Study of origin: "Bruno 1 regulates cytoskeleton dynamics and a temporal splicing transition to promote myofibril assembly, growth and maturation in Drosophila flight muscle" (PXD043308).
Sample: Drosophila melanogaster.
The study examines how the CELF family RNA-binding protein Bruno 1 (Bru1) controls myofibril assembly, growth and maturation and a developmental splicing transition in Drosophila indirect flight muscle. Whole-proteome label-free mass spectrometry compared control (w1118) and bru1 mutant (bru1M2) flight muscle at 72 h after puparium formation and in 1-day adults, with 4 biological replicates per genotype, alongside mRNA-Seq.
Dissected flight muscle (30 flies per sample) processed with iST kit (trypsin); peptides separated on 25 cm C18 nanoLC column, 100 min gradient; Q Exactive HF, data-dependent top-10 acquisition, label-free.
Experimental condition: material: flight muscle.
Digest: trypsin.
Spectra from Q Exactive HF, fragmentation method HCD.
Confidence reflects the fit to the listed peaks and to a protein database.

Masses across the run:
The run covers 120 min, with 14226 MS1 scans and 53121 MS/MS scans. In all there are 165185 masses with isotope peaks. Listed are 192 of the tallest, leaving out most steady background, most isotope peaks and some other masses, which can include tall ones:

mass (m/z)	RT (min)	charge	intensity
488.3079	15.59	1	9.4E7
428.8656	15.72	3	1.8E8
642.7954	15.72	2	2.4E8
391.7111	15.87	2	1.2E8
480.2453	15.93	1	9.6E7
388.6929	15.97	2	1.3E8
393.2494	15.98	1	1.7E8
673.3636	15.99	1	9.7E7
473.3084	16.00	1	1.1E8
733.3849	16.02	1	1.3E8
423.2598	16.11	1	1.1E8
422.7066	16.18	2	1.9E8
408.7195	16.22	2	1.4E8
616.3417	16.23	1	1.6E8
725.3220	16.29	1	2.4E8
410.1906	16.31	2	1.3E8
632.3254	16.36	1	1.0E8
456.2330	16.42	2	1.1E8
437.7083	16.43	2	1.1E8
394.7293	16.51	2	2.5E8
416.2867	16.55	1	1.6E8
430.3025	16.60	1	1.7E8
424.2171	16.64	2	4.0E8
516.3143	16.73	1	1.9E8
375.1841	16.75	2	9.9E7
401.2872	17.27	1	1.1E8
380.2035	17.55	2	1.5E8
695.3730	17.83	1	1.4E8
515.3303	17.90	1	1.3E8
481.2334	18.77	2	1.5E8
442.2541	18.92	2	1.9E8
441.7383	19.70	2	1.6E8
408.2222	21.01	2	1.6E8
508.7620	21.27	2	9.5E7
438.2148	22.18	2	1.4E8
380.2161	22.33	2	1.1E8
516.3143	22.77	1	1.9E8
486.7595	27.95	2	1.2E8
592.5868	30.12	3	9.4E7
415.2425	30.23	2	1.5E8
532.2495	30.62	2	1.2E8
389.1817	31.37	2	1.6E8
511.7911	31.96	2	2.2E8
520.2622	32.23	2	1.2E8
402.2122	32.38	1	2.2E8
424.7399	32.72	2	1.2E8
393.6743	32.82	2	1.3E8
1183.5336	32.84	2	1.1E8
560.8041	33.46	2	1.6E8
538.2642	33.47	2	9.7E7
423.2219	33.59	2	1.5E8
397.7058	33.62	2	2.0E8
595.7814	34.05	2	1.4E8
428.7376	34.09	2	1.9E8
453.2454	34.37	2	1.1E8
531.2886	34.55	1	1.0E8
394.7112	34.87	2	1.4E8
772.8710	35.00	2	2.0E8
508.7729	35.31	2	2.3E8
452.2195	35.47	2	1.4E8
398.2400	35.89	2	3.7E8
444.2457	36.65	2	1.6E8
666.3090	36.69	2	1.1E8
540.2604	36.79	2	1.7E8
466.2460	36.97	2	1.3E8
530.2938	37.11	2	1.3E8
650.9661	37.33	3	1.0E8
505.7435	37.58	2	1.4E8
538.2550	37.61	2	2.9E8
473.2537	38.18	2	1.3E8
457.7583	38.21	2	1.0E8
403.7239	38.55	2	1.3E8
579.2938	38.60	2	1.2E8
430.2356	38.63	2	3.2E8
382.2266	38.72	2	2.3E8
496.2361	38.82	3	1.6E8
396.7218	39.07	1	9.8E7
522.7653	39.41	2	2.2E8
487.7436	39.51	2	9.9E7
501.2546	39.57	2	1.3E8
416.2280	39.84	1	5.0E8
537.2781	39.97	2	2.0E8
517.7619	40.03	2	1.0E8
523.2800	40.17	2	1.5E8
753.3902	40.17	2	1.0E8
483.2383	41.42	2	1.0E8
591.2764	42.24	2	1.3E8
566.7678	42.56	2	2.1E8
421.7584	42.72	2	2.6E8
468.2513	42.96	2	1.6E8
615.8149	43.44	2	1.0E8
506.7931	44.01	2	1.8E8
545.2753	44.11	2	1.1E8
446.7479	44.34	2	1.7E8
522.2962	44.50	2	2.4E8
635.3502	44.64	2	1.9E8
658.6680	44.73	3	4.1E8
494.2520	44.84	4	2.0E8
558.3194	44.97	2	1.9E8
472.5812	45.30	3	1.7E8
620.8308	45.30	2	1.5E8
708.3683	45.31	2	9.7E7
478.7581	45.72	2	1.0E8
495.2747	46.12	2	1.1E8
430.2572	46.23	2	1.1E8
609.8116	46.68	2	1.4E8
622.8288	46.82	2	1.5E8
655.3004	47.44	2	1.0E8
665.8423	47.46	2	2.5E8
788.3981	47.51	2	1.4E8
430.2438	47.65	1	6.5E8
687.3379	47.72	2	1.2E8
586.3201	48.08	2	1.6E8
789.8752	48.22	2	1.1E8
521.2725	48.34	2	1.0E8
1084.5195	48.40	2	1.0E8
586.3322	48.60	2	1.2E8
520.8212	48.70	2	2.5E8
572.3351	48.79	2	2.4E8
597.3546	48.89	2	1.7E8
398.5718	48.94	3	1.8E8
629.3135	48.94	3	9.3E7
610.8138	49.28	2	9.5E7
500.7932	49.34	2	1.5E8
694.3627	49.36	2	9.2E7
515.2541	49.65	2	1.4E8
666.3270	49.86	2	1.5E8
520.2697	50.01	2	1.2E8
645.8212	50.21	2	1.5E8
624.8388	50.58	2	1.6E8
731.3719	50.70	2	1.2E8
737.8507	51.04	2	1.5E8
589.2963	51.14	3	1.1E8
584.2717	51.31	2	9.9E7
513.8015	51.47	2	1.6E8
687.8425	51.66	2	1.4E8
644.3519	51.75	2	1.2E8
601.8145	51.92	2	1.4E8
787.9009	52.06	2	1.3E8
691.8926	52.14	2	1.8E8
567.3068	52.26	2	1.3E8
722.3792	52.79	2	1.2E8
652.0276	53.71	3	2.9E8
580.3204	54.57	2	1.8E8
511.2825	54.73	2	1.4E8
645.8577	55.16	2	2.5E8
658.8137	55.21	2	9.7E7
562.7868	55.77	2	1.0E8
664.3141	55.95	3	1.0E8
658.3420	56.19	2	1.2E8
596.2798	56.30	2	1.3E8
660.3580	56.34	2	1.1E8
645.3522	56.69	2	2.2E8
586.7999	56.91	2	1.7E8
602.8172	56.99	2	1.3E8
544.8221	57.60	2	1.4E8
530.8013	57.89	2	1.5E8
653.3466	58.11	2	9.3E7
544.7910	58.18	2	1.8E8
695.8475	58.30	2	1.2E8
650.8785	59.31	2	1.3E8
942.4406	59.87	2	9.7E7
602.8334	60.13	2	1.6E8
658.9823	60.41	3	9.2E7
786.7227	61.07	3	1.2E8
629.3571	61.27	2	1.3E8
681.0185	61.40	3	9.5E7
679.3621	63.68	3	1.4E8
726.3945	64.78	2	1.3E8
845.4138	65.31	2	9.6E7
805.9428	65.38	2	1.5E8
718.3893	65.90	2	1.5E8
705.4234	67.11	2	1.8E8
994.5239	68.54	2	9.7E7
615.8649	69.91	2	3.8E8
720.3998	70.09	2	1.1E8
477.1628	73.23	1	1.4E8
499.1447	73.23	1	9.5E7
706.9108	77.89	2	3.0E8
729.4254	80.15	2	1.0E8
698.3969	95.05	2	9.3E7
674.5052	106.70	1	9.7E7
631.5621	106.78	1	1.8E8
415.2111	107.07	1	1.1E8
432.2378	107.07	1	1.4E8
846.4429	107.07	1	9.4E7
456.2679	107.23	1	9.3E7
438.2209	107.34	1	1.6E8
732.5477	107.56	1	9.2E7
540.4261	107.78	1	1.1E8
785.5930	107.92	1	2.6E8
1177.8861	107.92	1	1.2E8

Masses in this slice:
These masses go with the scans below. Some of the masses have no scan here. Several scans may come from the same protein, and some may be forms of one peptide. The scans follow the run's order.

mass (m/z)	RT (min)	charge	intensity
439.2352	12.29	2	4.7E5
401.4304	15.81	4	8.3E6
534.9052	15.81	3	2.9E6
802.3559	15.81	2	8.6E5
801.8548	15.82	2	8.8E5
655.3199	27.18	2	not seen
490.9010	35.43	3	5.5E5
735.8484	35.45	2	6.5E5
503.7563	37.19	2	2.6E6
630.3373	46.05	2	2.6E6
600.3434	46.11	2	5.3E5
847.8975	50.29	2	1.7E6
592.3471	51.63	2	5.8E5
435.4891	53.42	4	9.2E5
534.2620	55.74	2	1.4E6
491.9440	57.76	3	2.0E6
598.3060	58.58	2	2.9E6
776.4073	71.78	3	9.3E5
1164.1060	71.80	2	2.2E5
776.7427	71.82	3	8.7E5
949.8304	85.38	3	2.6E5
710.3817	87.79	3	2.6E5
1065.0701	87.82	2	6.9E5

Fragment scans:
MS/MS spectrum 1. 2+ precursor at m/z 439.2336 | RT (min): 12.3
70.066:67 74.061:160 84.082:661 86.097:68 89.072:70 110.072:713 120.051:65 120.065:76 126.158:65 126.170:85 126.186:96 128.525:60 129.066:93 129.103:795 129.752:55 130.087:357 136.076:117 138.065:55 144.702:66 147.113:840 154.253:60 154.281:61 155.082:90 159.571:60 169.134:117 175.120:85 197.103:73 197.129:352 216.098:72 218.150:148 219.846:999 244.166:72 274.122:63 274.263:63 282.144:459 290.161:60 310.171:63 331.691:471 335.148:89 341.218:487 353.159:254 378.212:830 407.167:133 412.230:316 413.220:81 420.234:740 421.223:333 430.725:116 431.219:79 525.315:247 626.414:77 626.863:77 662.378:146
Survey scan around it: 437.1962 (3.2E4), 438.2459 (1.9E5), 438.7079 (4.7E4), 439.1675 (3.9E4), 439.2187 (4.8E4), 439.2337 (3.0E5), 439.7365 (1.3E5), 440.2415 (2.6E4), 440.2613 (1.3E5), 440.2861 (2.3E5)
Plausible peptides:
* TNHIGHAK	90%
Peaks accounted for: a1 at 74.061; immonium K-NH3 at 84.082; immonium L/I at 86.097; immonium H at 110.072; y1-H2O at 129.103; y1-NH3 at 130.087; y1 at 147.113; b2 at 216.098; y2 at 218.150; y6^2 at 331.691; b3-H2O at 335.148; b3 at 353.159; y4 at 412.230; p-NH3^2 at 430.725; y5 at 525.315; y6 at 662.378

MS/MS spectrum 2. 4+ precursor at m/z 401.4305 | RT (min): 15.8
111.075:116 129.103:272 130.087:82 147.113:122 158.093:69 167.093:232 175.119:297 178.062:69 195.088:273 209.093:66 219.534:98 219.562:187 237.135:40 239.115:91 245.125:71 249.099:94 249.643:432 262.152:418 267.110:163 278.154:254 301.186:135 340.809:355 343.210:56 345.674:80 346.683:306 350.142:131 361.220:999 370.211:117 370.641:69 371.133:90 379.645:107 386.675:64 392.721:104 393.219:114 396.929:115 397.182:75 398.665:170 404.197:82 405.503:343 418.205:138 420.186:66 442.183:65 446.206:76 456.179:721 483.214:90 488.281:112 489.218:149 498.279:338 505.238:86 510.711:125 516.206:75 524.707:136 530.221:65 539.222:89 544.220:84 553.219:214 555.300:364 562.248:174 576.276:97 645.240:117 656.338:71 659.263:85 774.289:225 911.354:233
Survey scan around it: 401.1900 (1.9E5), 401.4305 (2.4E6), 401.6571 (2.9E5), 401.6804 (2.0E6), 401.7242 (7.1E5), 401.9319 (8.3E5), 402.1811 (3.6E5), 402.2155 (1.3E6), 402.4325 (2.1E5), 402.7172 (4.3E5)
Plausible peptides:
* HEEREDDHGHVSR	99%
Peaks accounted for: y1-NH3 at 158.093; int. HG-CO at 167.093; y1 at 175.119; int. HG at 195.088; int. HV at 237.135; a2 at 239.115; y2-NH3 at 245.125; b2-H2O at 249.099; y4^2 at 249.643; y2 at 262.152; b2 at 267.110; y5^2 at 278.154; y3-H2O at 343.210; y6^2 at 346.683; b8^3 at 350.142; y3 at 361.220; p-H2O^4 at 396.929; p-H2O^4+i at 397.182; b6^2 at 398.665; y7^2 at 404.197; y11^3 at 446.206; b7^2 at 456.179; y12^3 at 489.218; y4 at 498.279; int. REDD at 516.206; b8^2 at 524.707; int. ERED at 530.221; b9^2 at 553.219; y5 at 555.300; b7 at 911.354

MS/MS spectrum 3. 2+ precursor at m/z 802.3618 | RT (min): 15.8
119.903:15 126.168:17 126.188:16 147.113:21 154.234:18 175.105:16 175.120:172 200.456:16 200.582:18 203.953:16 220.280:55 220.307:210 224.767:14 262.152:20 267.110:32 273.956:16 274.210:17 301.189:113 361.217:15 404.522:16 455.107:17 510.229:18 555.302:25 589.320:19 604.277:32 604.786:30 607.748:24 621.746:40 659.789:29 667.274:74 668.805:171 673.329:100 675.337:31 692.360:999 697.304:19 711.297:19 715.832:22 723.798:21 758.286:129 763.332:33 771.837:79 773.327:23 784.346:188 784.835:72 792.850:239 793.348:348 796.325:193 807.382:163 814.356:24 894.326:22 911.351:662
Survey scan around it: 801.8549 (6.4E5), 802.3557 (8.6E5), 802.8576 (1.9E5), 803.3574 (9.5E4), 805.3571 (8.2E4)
Plausible peptides:
* HEEREDDHGHVSR as its M+1 isotope	90%
Peaks accounted for: y1 at 175.120; y2 at 262.152; b2 at 267.110; y3 at 361.217; y5 at 555.302; y10^2 at 604.277; b10^2 at 621.746; y11^2 at 668.805; y6-NH3 at 675.337; y6 at 692.360; p-H2O^2 at 792.850; p-NH3^2 at 793.348; b6 at 796.325; y7 at 807.382; b7-NH3 at 894.326; b7 at 911.351

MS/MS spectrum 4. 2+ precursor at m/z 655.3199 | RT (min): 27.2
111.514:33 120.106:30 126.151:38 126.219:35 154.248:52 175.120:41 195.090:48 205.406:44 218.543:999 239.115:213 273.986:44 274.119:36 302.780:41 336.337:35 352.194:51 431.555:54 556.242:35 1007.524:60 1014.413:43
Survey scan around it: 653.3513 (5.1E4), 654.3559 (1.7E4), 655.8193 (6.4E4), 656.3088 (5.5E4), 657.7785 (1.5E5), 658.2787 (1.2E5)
Plausible peptides:
* THIEIEQHM(+15.99)R	90%
Peaks accounted for: y1 at 175.120; b2 at 239.115; b3 at 352.194; y8-CH4SO at 1007.524

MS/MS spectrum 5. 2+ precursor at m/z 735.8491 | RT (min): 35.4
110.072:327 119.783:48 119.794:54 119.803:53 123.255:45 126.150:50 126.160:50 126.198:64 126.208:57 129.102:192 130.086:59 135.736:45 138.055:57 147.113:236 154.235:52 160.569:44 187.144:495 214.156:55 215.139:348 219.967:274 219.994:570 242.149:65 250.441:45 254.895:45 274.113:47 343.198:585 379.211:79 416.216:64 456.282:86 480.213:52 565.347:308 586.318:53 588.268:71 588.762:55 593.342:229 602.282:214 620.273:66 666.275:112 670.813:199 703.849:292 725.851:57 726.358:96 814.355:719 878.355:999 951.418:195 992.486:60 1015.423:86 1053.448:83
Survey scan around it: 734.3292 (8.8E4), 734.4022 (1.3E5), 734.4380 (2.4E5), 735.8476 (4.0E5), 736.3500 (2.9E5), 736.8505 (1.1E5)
Plausible peptides:
* TIQLHPDGEM(+15.99)GEK	99%
Peaks accounted for: immonium H at 110.072; y1-H2O at 129.102; y1-NH3 at 130.086; y1 at 147.113; a2 at 187.144; int. IQ-CO at 214.156; b2 at 215.139; int. IQ at 242.149; b3 at 343.198; int. QLH at 379.211; y4-CH4SO at 416.216; b4 at 456.282; y4 at 480.213; a5 at 565.347; b5 at 593.342; y6-CH4SO at 602.282; y11-NH3^2 at 620.273; y6 at 666.275; p-CH4SO^2 at 703.849; y8-CH4SO at 814.355; y8 at 878.355; y9-CH4SO at 951.418; y9 at 1015.423

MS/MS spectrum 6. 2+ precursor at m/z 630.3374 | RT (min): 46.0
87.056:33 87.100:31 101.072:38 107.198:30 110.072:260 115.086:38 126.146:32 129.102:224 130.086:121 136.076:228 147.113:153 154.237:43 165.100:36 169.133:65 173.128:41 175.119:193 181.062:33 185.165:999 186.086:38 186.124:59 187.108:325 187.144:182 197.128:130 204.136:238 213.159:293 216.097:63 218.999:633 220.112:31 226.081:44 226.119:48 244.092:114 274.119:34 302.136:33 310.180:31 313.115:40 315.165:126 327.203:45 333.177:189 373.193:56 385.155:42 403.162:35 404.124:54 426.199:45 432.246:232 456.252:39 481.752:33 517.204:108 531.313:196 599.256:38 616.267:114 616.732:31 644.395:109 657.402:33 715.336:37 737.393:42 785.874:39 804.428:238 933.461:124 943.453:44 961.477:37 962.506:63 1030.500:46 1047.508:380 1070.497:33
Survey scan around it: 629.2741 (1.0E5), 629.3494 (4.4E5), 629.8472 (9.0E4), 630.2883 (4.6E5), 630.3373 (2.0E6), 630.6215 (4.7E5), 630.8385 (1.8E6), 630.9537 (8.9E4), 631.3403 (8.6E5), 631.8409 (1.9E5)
Plausible peptides:
* LVNEC(+57.02)IVVEGK	99%
Peaks accounted for: immonium N at 87.056; y1-H2O at 129.102; y1-NH3 at 130.086; y1 at 147.113; a2 at 185.165; y2-H2O at 186.124; y2-NH3 at 187.108; y2 at 204.136; b2 at 213.159; int. NE-CO at 216.097; int. NE-H2O at 226.081; int. NE at 244.092; b3-NH3 at 310.180; y3-H2O at 315.165; b3 at 327.203; y3 at 333.177; int. C(+57.02)IV at 373.193; int. EC(+57.02)I-H2O at 385.155; int. EC(+57.02)I at 403.162; int. NEC(+57.02) at 404.124; y4 at 432.246; b4 at 456.252; int. NEC(+57.02)I at 517.204; y5 at 531.313; b5-NH3 at 599.256; b5 at 616.267; y6 at 644.395; y7 at 804.428; y8 at 933.461; y9-NH3 at 1030.500; y9 at 1047.508

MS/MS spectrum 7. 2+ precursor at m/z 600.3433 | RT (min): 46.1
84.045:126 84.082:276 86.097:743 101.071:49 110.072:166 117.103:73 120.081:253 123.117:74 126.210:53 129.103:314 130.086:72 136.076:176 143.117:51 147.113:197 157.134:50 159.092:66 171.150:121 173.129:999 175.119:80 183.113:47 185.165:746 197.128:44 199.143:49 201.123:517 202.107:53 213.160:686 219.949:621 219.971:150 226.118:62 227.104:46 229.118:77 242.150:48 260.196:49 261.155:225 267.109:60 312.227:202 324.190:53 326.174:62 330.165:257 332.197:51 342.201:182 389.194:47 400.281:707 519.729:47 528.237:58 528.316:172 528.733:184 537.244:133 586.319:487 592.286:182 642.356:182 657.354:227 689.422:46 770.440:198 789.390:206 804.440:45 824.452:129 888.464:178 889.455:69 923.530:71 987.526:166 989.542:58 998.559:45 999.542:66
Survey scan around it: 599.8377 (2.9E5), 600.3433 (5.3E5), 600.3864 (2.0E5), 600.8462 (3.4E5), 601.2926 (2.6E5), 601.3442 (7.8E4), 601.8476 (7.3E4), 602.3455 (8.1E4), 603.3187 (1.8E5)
Plausible peptides:
* VLVVM(+15.99)NPVANK	99%
Peaks accounted for: immonium K-NH3 at 84.082; immonium L/I at 86.097; y1-H2O at 129.103; y1-NH3 at 130.086; y1 at 147.113; a2 at 185.165; b2 at 213.160; y2 at 261.155; b3 at 312.227; y3 at 332.197; y5 at 528.316; y6 at 642.356; y7 at 789.390; y8 at 888.464; y9-CH4SO at 923.530; y9 at 987.526

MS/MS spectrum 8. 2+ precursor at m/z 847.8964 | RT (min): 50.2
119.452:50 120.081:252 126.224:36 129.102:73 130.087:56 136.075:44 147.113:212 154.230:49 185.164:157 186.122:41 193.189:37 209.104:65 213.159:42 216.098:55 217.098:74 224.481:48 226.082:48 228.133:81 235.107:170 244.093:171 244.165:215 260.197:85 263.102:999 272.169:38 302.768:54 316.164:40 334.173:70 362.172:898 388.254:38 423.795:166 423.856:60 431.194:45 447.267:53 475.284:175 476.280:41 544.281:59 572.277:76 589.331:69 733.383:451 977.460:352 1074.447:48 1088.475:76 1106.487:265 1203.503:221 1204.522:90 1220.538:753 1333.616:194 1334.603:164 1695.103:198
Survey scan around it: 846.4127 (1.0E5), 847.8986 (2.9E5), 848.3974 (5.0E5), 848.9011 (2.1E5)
Plausible peptides:
* FDVINEEDGSNSQLK	99%
Peaks accounted for: immonium F at 120.081; y1-H2O at 129.102; y1-NH3 at 130.087; y1 at 147.113; int. VI-CO at 185.164; int. VI at 213.159; int. SQ at 216.098; int. NE-H2O at 226.082; int. IN at 228.133; a2 at 235.107; int. NE at 244.093; y2 at 260.197; b2 at 263.102; a3 at 334.173; b3 at 362.172; y3 at 388.254; y4 at 475.284; b5-NH3 at 572.277; y5 at 589.331; y7 at 733.383; y9 at 977.460; y10-H2O at 1088.475; y10 at 1106.487; y11 at 1220.538; y12 at 1333.616

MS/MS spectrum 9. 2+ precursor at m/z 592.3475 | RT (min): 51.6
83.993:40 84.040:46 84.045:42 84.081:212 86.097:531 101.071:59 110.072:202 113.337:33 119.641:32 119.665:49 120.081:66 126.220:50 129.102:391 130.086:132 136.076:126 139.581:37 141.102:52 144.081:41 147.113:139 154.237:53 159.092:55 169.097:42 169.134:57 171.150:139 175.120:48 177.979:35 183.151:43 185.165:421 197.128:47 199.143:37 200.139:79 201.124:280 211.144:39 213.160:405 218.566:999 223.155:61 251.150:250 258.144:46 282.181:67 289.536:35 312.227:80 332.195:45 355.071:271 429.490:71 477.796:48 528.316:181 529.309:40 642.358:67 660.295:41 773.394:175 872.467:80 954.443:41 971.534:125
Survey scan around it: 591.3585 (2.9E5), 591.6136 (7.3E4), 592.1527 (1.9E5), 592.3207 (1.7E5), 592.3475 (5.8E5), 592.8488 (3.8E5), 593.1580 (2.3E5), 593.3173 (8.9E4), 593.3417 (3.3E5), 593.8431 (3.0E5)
Against scan 7, this peptide measures about 15.99 Da lighter. Shared peaks include scan 7's b2, b3, y1, y3, y5 and y6. Moved by the same mass: that scan's y7 to 773.394, y8 to 872.467, y9 to 971.534.
Plausible peptides:
* VLVVMNPVANK	99%
Peaks accounted for: immonium K-NH3 at 84.081; immonium L/I at 86.097; y1-H2O at 129.102; y1-NH3 at 130.086; y1 at 147.113; a2 at 185.165; b2 at 213.160; b3 at 312.227; y3 at 332.195; y5 at 528.316; y6 at 642.358; y7 at 773.394; y8 at 872.467; y9 at 971.534

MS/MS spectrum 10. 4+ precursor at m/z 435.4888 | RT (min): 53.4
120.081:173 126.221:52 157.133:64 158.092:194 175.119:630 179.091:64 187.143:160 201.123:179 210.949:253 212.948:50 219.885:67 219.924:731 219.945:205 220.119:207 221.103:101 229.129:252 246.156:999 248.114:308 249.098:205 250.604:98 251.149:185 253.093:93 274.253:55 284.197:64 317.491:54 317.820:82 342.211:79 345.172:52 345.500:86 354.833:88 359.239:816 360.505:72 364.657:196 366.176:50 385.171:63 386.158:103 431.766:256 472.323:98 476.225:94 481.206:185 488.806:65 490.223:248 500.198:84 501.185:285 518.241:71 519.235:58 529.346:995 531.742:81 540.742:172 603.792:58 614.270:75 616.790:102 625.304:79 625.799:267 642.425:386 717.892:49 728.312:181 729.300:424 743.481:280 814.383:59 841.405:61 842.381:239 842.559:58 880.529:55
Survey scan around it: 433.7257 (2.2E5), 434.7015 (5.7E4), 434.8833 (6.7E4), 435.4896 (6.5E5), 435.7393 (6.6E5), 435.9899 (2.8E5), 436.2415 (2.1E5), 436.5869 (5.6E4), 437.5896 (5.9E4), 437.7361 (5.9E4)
Plausible peptides:
* QHHDLDLHTLGLIAR	99%
Peaks accounted for: y1-NH3 at 158.092; y1 at 175.119; y2-NH3 at 229.129; y2 at 246.156; b2-H2O at 248.114; b2-NH3 at 249.098; b4-H2O^2 at 250.604; int. LH at 251.149; int. HD at 253.093; int. LGL at 284.197; y3-NH3 at 342.211; y3 at 359.239; b6-H2O^2 at 364.657; int. HDL at 366.176; b3-H2O at 385.171; b3-NH3 at 386.158; y8-H2O^2 at 431.766; y4 at 472.323; int. HDLD at 481.206; y9-NH3^2 at 488.806; b8-NH3^2 at 490.223; b4-H2O at 500.198; b4-NH3 at 501.185; y5 at 529.346; b9-NH3^2 at 540.742; b5-NH3 at 614.270; b11-H2O^2 at 625.304; b11-NH3^2 at 625.799; y6 at 642.425; b6-H2O at 728.312; b6-NH3 at 729.300; y7 at 743.481; b7-H2O at 841.405; b7-NH3 at 842.381; y8 at 880.529

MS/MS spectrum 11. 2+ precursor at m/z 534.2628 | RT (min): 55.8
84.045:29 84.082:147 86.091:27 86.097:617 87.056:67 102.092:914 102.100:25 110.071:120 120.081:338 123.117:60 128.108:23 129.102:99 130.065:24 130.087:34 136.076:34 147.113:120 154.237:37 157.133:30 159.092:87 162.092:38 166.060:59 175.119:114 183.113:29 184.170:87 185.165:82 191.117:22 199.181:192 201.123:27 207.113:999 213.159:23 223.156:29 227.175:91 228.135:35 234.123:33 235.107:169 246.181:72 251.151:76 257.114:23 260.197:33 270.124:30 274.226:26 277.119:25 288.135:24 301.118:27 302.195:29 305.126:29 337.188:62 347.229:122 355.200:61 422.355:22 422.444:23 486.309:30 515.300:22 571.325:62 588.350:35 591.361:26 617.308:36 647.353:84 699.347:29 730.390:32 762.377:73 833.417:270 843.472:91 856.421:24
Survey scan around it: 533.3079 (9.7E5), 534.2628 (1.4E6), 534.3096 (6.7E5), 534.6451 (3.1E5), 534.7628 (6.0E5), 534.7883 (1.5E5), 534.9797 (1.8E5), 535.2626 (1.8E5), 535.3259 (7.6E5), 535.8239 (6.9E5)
Plausible peptides:
* SFADNWSLK	99%
Peaks accounted for: immonium K-NH3 at 84.082; immonium L/I at 86.097; immonium N at 87.056; immonium F at 120.081; y1-H2O at 129.102; y1-NH3 at 130.087; y1 at 147.113; immonium W at 159.092; int. SL-H2O at 183.113; int. SL at 201.123; a2 at 207.113; b2 at 235.107; y2 at 260.197; b3-H2O at 288.135; y3 at 347.229; y4-H2O at 515.300; y5 at 647.353; y6 at 762.377; y7 at 833.417

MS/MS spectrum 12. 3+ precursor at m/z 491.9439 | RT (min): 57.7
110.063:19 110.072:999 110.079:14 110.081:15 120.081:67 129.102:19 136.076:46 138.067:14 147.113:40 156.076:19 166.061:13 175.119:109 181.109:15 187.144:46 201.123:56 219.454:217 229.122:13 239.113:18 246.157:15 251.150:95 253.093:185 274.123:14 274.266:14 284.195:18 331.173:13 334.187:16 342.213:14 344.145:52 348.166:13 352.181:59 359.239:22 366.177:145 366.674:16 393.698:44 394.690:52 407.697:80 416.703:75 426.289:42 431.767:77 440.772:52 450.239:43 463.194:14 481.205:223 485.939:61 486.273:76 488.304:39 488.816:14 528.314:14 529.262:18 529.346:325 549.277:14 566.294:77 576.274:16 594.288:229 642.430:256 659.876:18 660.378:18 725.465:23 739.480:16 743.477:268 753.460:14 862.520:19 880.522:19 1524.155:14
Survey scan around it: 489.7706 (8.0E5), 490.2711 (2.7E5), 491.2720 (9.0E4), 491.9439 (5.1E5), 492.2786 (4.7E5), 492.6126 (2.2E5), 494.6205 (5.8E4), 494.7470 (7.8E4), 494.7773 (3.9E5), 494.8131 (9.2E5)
Against scan 10, this peptide measures about 265.12 Da lighter. The peaks in common include scan 10's y1, y2, y3, y5, y6 and y7.
Plausible peptides:
* HDLDLHTLGLIAR	99%
Peaks accounted for: immonium H at 110.072; y1 at 175.119; int. HT at 239.113; y2 at 246.157; int. LH at 251.150; b2 at 253.093; int. LGL at 284.195; y3-NH3 at 342.213; int. DLD at 344.145; b3-H2O at 348.166; y3 at 359.239; b3 at 366.177; b7-H2O^2 at 407.697; b7^2 at 416.703; y8-H2O^2 at 431.767; y8^2 at 440.772; b4-H2O at 463.194; b4 at 481.205; p-H2O^3 at 485.939; p-NH3^3 at 486.273; y9-H2O^2 at 488.304; y5 at 529.346; a5 at 566.294; b5-H2O at 576.274; b5 at 594.288; y6 at 642.430; y12-H2O^2 at 659.876; y12-H2O^2+i at 660.378; y7-H2O at 725.465; y7 at 743.477; y8-H2O at 862.520

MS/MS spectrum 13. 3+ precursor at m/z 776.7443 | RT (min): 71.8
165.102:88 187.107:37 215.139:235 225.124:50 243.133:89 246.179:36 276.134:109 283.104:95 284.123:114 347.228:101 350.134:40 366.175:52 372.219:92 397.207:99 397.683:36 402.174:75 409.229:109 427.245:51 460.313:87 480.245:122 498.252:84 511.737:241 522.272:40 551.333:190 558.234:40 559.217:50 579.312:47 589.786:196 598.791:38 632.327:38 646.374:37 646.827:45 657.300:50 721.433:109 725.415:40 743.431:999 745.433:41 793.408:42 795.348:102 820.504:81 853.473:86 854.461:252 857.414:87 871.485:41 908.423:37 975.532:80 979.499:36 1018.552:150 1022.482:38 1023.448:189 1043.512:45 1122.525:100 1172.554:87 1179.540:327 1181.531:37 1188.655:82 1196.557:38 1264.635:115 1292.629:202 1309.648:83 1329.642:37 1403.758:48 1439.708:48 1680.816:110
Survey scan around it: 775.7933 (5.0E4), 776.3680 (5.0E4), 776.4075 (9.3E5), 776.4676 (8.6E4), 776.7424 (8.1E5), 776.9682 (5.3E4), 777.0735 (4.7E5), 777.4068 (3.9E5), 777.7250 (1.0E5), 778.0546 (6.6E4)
Plausible peptides:
* QGNFEVHLDVGLFQPGELTVK as its M+1 isotope	90%
Peaks accounted for: int. LT at 215.139; int. EL-H2O at 225.124; int. EL at 243.133; y2 at 246.179; int. FQ at 276.134; b3-NH3 at 283.104; int. PGE at 284.123; y3 at 347.228; int. EVH at 366.175; y7^2 at 372.219; int. PGEL at 397.207; b7-H2O^2 at 397.683; y8-H2O^2 at 427.245; y4 at 460.313; int. PGELT at 498.252; b9-H2O^2 at 511.737; b5-H2O at 558.234; b5-NH3 at 559.217; b11-H2O^2 at 589.786; b11^2 at 598.791; y6 at 646.374; b6-H2O at 657.300; y7-H2O at 725.415; y7 at 743.431; b7-NH3 at 795.348; y8-H2O at 853.473; y8-NH3 at 854.461; y8 at 871.485; b8-NH3 at 908.423; y9 at 1018.552; b9-NH3 at 1023.448; b10-NH3 at 1122.525; b11-NH3 at 1179.540; y11 at 1188.655; b11 at 1196.557; b12-NH3 at 1292.629; b12 at 1309.648; b13-NH3 at 1439.708

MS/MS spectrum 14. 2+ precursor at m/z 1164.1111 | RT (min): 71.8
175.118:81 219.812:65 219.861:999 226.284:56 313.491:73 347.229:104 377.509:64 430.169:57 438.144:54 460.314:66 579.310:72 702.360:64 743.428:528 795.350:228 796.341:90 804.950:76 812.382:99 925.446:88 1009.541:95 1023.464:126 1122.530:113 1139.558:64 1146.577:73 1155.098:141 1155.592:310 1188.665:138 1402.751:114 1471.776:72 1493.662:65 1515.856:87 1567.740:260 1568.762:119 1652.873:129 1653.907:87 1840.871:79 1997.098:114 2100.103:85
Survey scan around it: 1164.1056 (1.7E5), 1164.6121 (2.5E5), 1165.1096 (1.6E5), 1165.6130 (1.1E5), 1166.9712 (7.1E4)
Plausible peptides:
* QGNFEVHLDVGLFQPGELTVK	90%
Peaks accounted for: y3 at 347.229; b4-NH3 at 430.169; y4 at 460.314; y7 at 743.428; b7-NH3 at 795.350; b7 at 812.382; b8 at 925.446; b9-NH3 at 1023.464; b10-NH3 at 1122.530; b10 at 1139.558; p-H2O^2 at 1155.098; p-NH3^2 at 1155.592; y11 at 1188.665; y13 at 1402.751; y14 at 1515.856; b14-NH3 at 1567.740; y15 at 1652.873

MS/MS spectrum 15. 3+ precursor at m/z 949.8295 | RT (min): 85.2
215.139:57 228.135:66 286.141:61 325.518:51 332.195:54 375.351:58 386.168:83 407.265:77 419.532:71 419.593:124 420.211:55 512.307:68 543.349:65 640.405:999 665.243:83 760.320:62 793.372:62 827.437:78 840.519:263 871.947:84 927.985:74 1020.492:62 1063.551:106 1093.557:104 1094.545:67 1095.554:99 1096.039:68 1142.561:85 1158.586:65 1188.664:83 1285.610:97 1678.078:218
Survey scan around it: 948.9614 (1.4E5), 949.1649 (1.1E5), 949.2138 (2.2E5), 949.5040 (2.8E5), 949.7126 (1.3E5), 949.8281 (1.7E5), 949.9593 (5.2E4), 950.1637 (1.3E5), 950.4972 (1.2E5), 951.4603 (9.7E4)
Plausible peptides:
* EFDSDAIVSTLSEDGVLNITVPPLVSK as its M+2 isotope	50%
* EFDSDAIVSTLSEDGVLN(+0.98)ITVPPLVSK as its M+1 isotope	5%
Peaks accounted for under the best match: y4-NH3^2 at 215.139; int. LN at 228.135; int. VPPL at 407.265; y5 at 543.349; y6 at 640.405; b6 at 665.243; b7-H2O at 760.320; y8 at 840.519

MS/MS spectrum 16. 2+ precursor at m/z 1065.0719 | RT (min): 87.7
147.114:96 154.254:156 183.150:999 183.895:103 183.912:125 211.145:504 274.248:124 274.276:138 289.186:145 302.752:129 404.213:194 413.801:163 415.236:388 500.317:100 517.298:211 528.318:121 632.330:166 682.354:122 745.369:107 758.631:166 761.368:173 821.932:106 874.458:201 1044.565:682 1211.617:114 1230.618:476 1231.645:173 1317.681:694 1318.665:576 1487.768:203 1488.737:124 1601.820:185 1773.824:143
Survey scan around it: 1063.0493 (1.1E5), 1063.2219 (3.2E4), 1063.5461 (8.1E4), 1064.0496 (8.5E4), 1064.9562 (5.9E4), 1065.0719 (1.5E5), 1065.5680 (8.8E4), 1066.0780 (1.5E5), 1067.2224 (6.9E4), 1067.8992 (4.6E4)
Plausible peptides:
* PIFGLNGLSWGLLEDIDAAK	99%
Peaks accounted for: y1 at 147.114; a2 at 183.150; b2 at 211.145; y3 at 289.186; y4 at 404.213; b4 at 415.236; y5 at 517.298; b5 at 528.318; y6 at 632.330; b7-NH3 at 682.354; y7 at 761.368; y8 at 874.458; y10 at 1044.565; y11 at 1230.618; y12 at 1317.681; y14 at 1487.768; y15 at 1601.820

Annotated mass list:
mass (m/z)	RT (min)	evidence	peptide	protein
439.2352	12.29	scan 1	TNHIGHAK	Mulk
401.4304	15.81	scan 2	HEEREDDHGHVSR	Hsp67Bc
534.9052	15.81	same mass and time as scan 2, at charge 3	HEEREDDHGHVSR	Hsp67Bc
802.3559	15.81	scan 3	HEEREDDHGHVSR as its M+1 isotope	Hsp67Bc
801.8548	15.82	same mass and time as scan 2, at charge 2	HEEREDDHGHVSR	Hsp67Bc
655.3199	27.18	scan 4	THIEIEQHM(+15.99)R	Mulk
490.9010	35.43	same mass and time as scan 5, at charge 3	TIQLHPDGEM(+15.99)GEK	Mulk
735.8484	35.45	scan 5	TIQLHPDGEM(+15.99)GEK	Mulk
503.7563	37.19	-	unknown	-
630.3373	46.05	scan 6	LVNEC(+57.02)IVVEGK	Hsp67Bc
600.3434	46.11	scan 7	VLVVM(+15.99)NPVANK	Mulk
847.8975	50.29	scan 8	FDVINEEDGSNSQLK	Mulk
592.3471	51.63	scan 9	VLVVMNPVANK	Mulk
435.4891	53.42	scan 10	QHHDLDLHTLGLIAR	Hsp67Bc
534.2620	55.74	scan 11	SFADNWSLK	Mulk
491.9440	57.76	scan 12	HDLDLHTLGLIAR	Hsp67Bc
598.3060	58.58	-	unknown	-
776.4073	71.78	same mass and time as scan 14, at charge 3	QGNFEVHLDVGLFQPGELTVK	Hsp67Bc
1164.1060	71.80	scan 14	QGNFEVHLDVGLFQPGELTVK	Hsp67Bc
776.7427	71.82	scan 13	QGNFEVHLDVGLFQPGELTVK as its M+1 isotope	Hsp67Bc
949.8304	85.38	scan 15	EFDSDAIVSTLSEDGVLNITVPPLVSK as its M+2 isotope (uncertain)	Hsp67Bc, if the peptide is right
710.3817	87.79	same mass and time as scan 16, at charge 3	PIFGLNGLSWGLLEDIDAAK	Mulk
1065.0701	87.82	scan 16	PIFGLNGLSWGLLEDIDAAK	Mulk

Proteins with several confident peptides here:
- Scans 1, 4, 5, 7, 8, 9, 11 and 16: 7 peptides of Acylglycerol kinase, mitochondrial (Mulk, Q9VL10). These scans cover residues 30-39, 57-67, 94-101, 190-224, 243-251 and 369-381 of its 408 residues.
- Scans 2, 3, 6, 10, 12, 13 and 14: 5 peptides of Heat shock protein 67B3 (Hsp67Bc, P22979). These scans cover residues 35-49 and 78-122 of its 199 residues. Scan 15 may belong here too.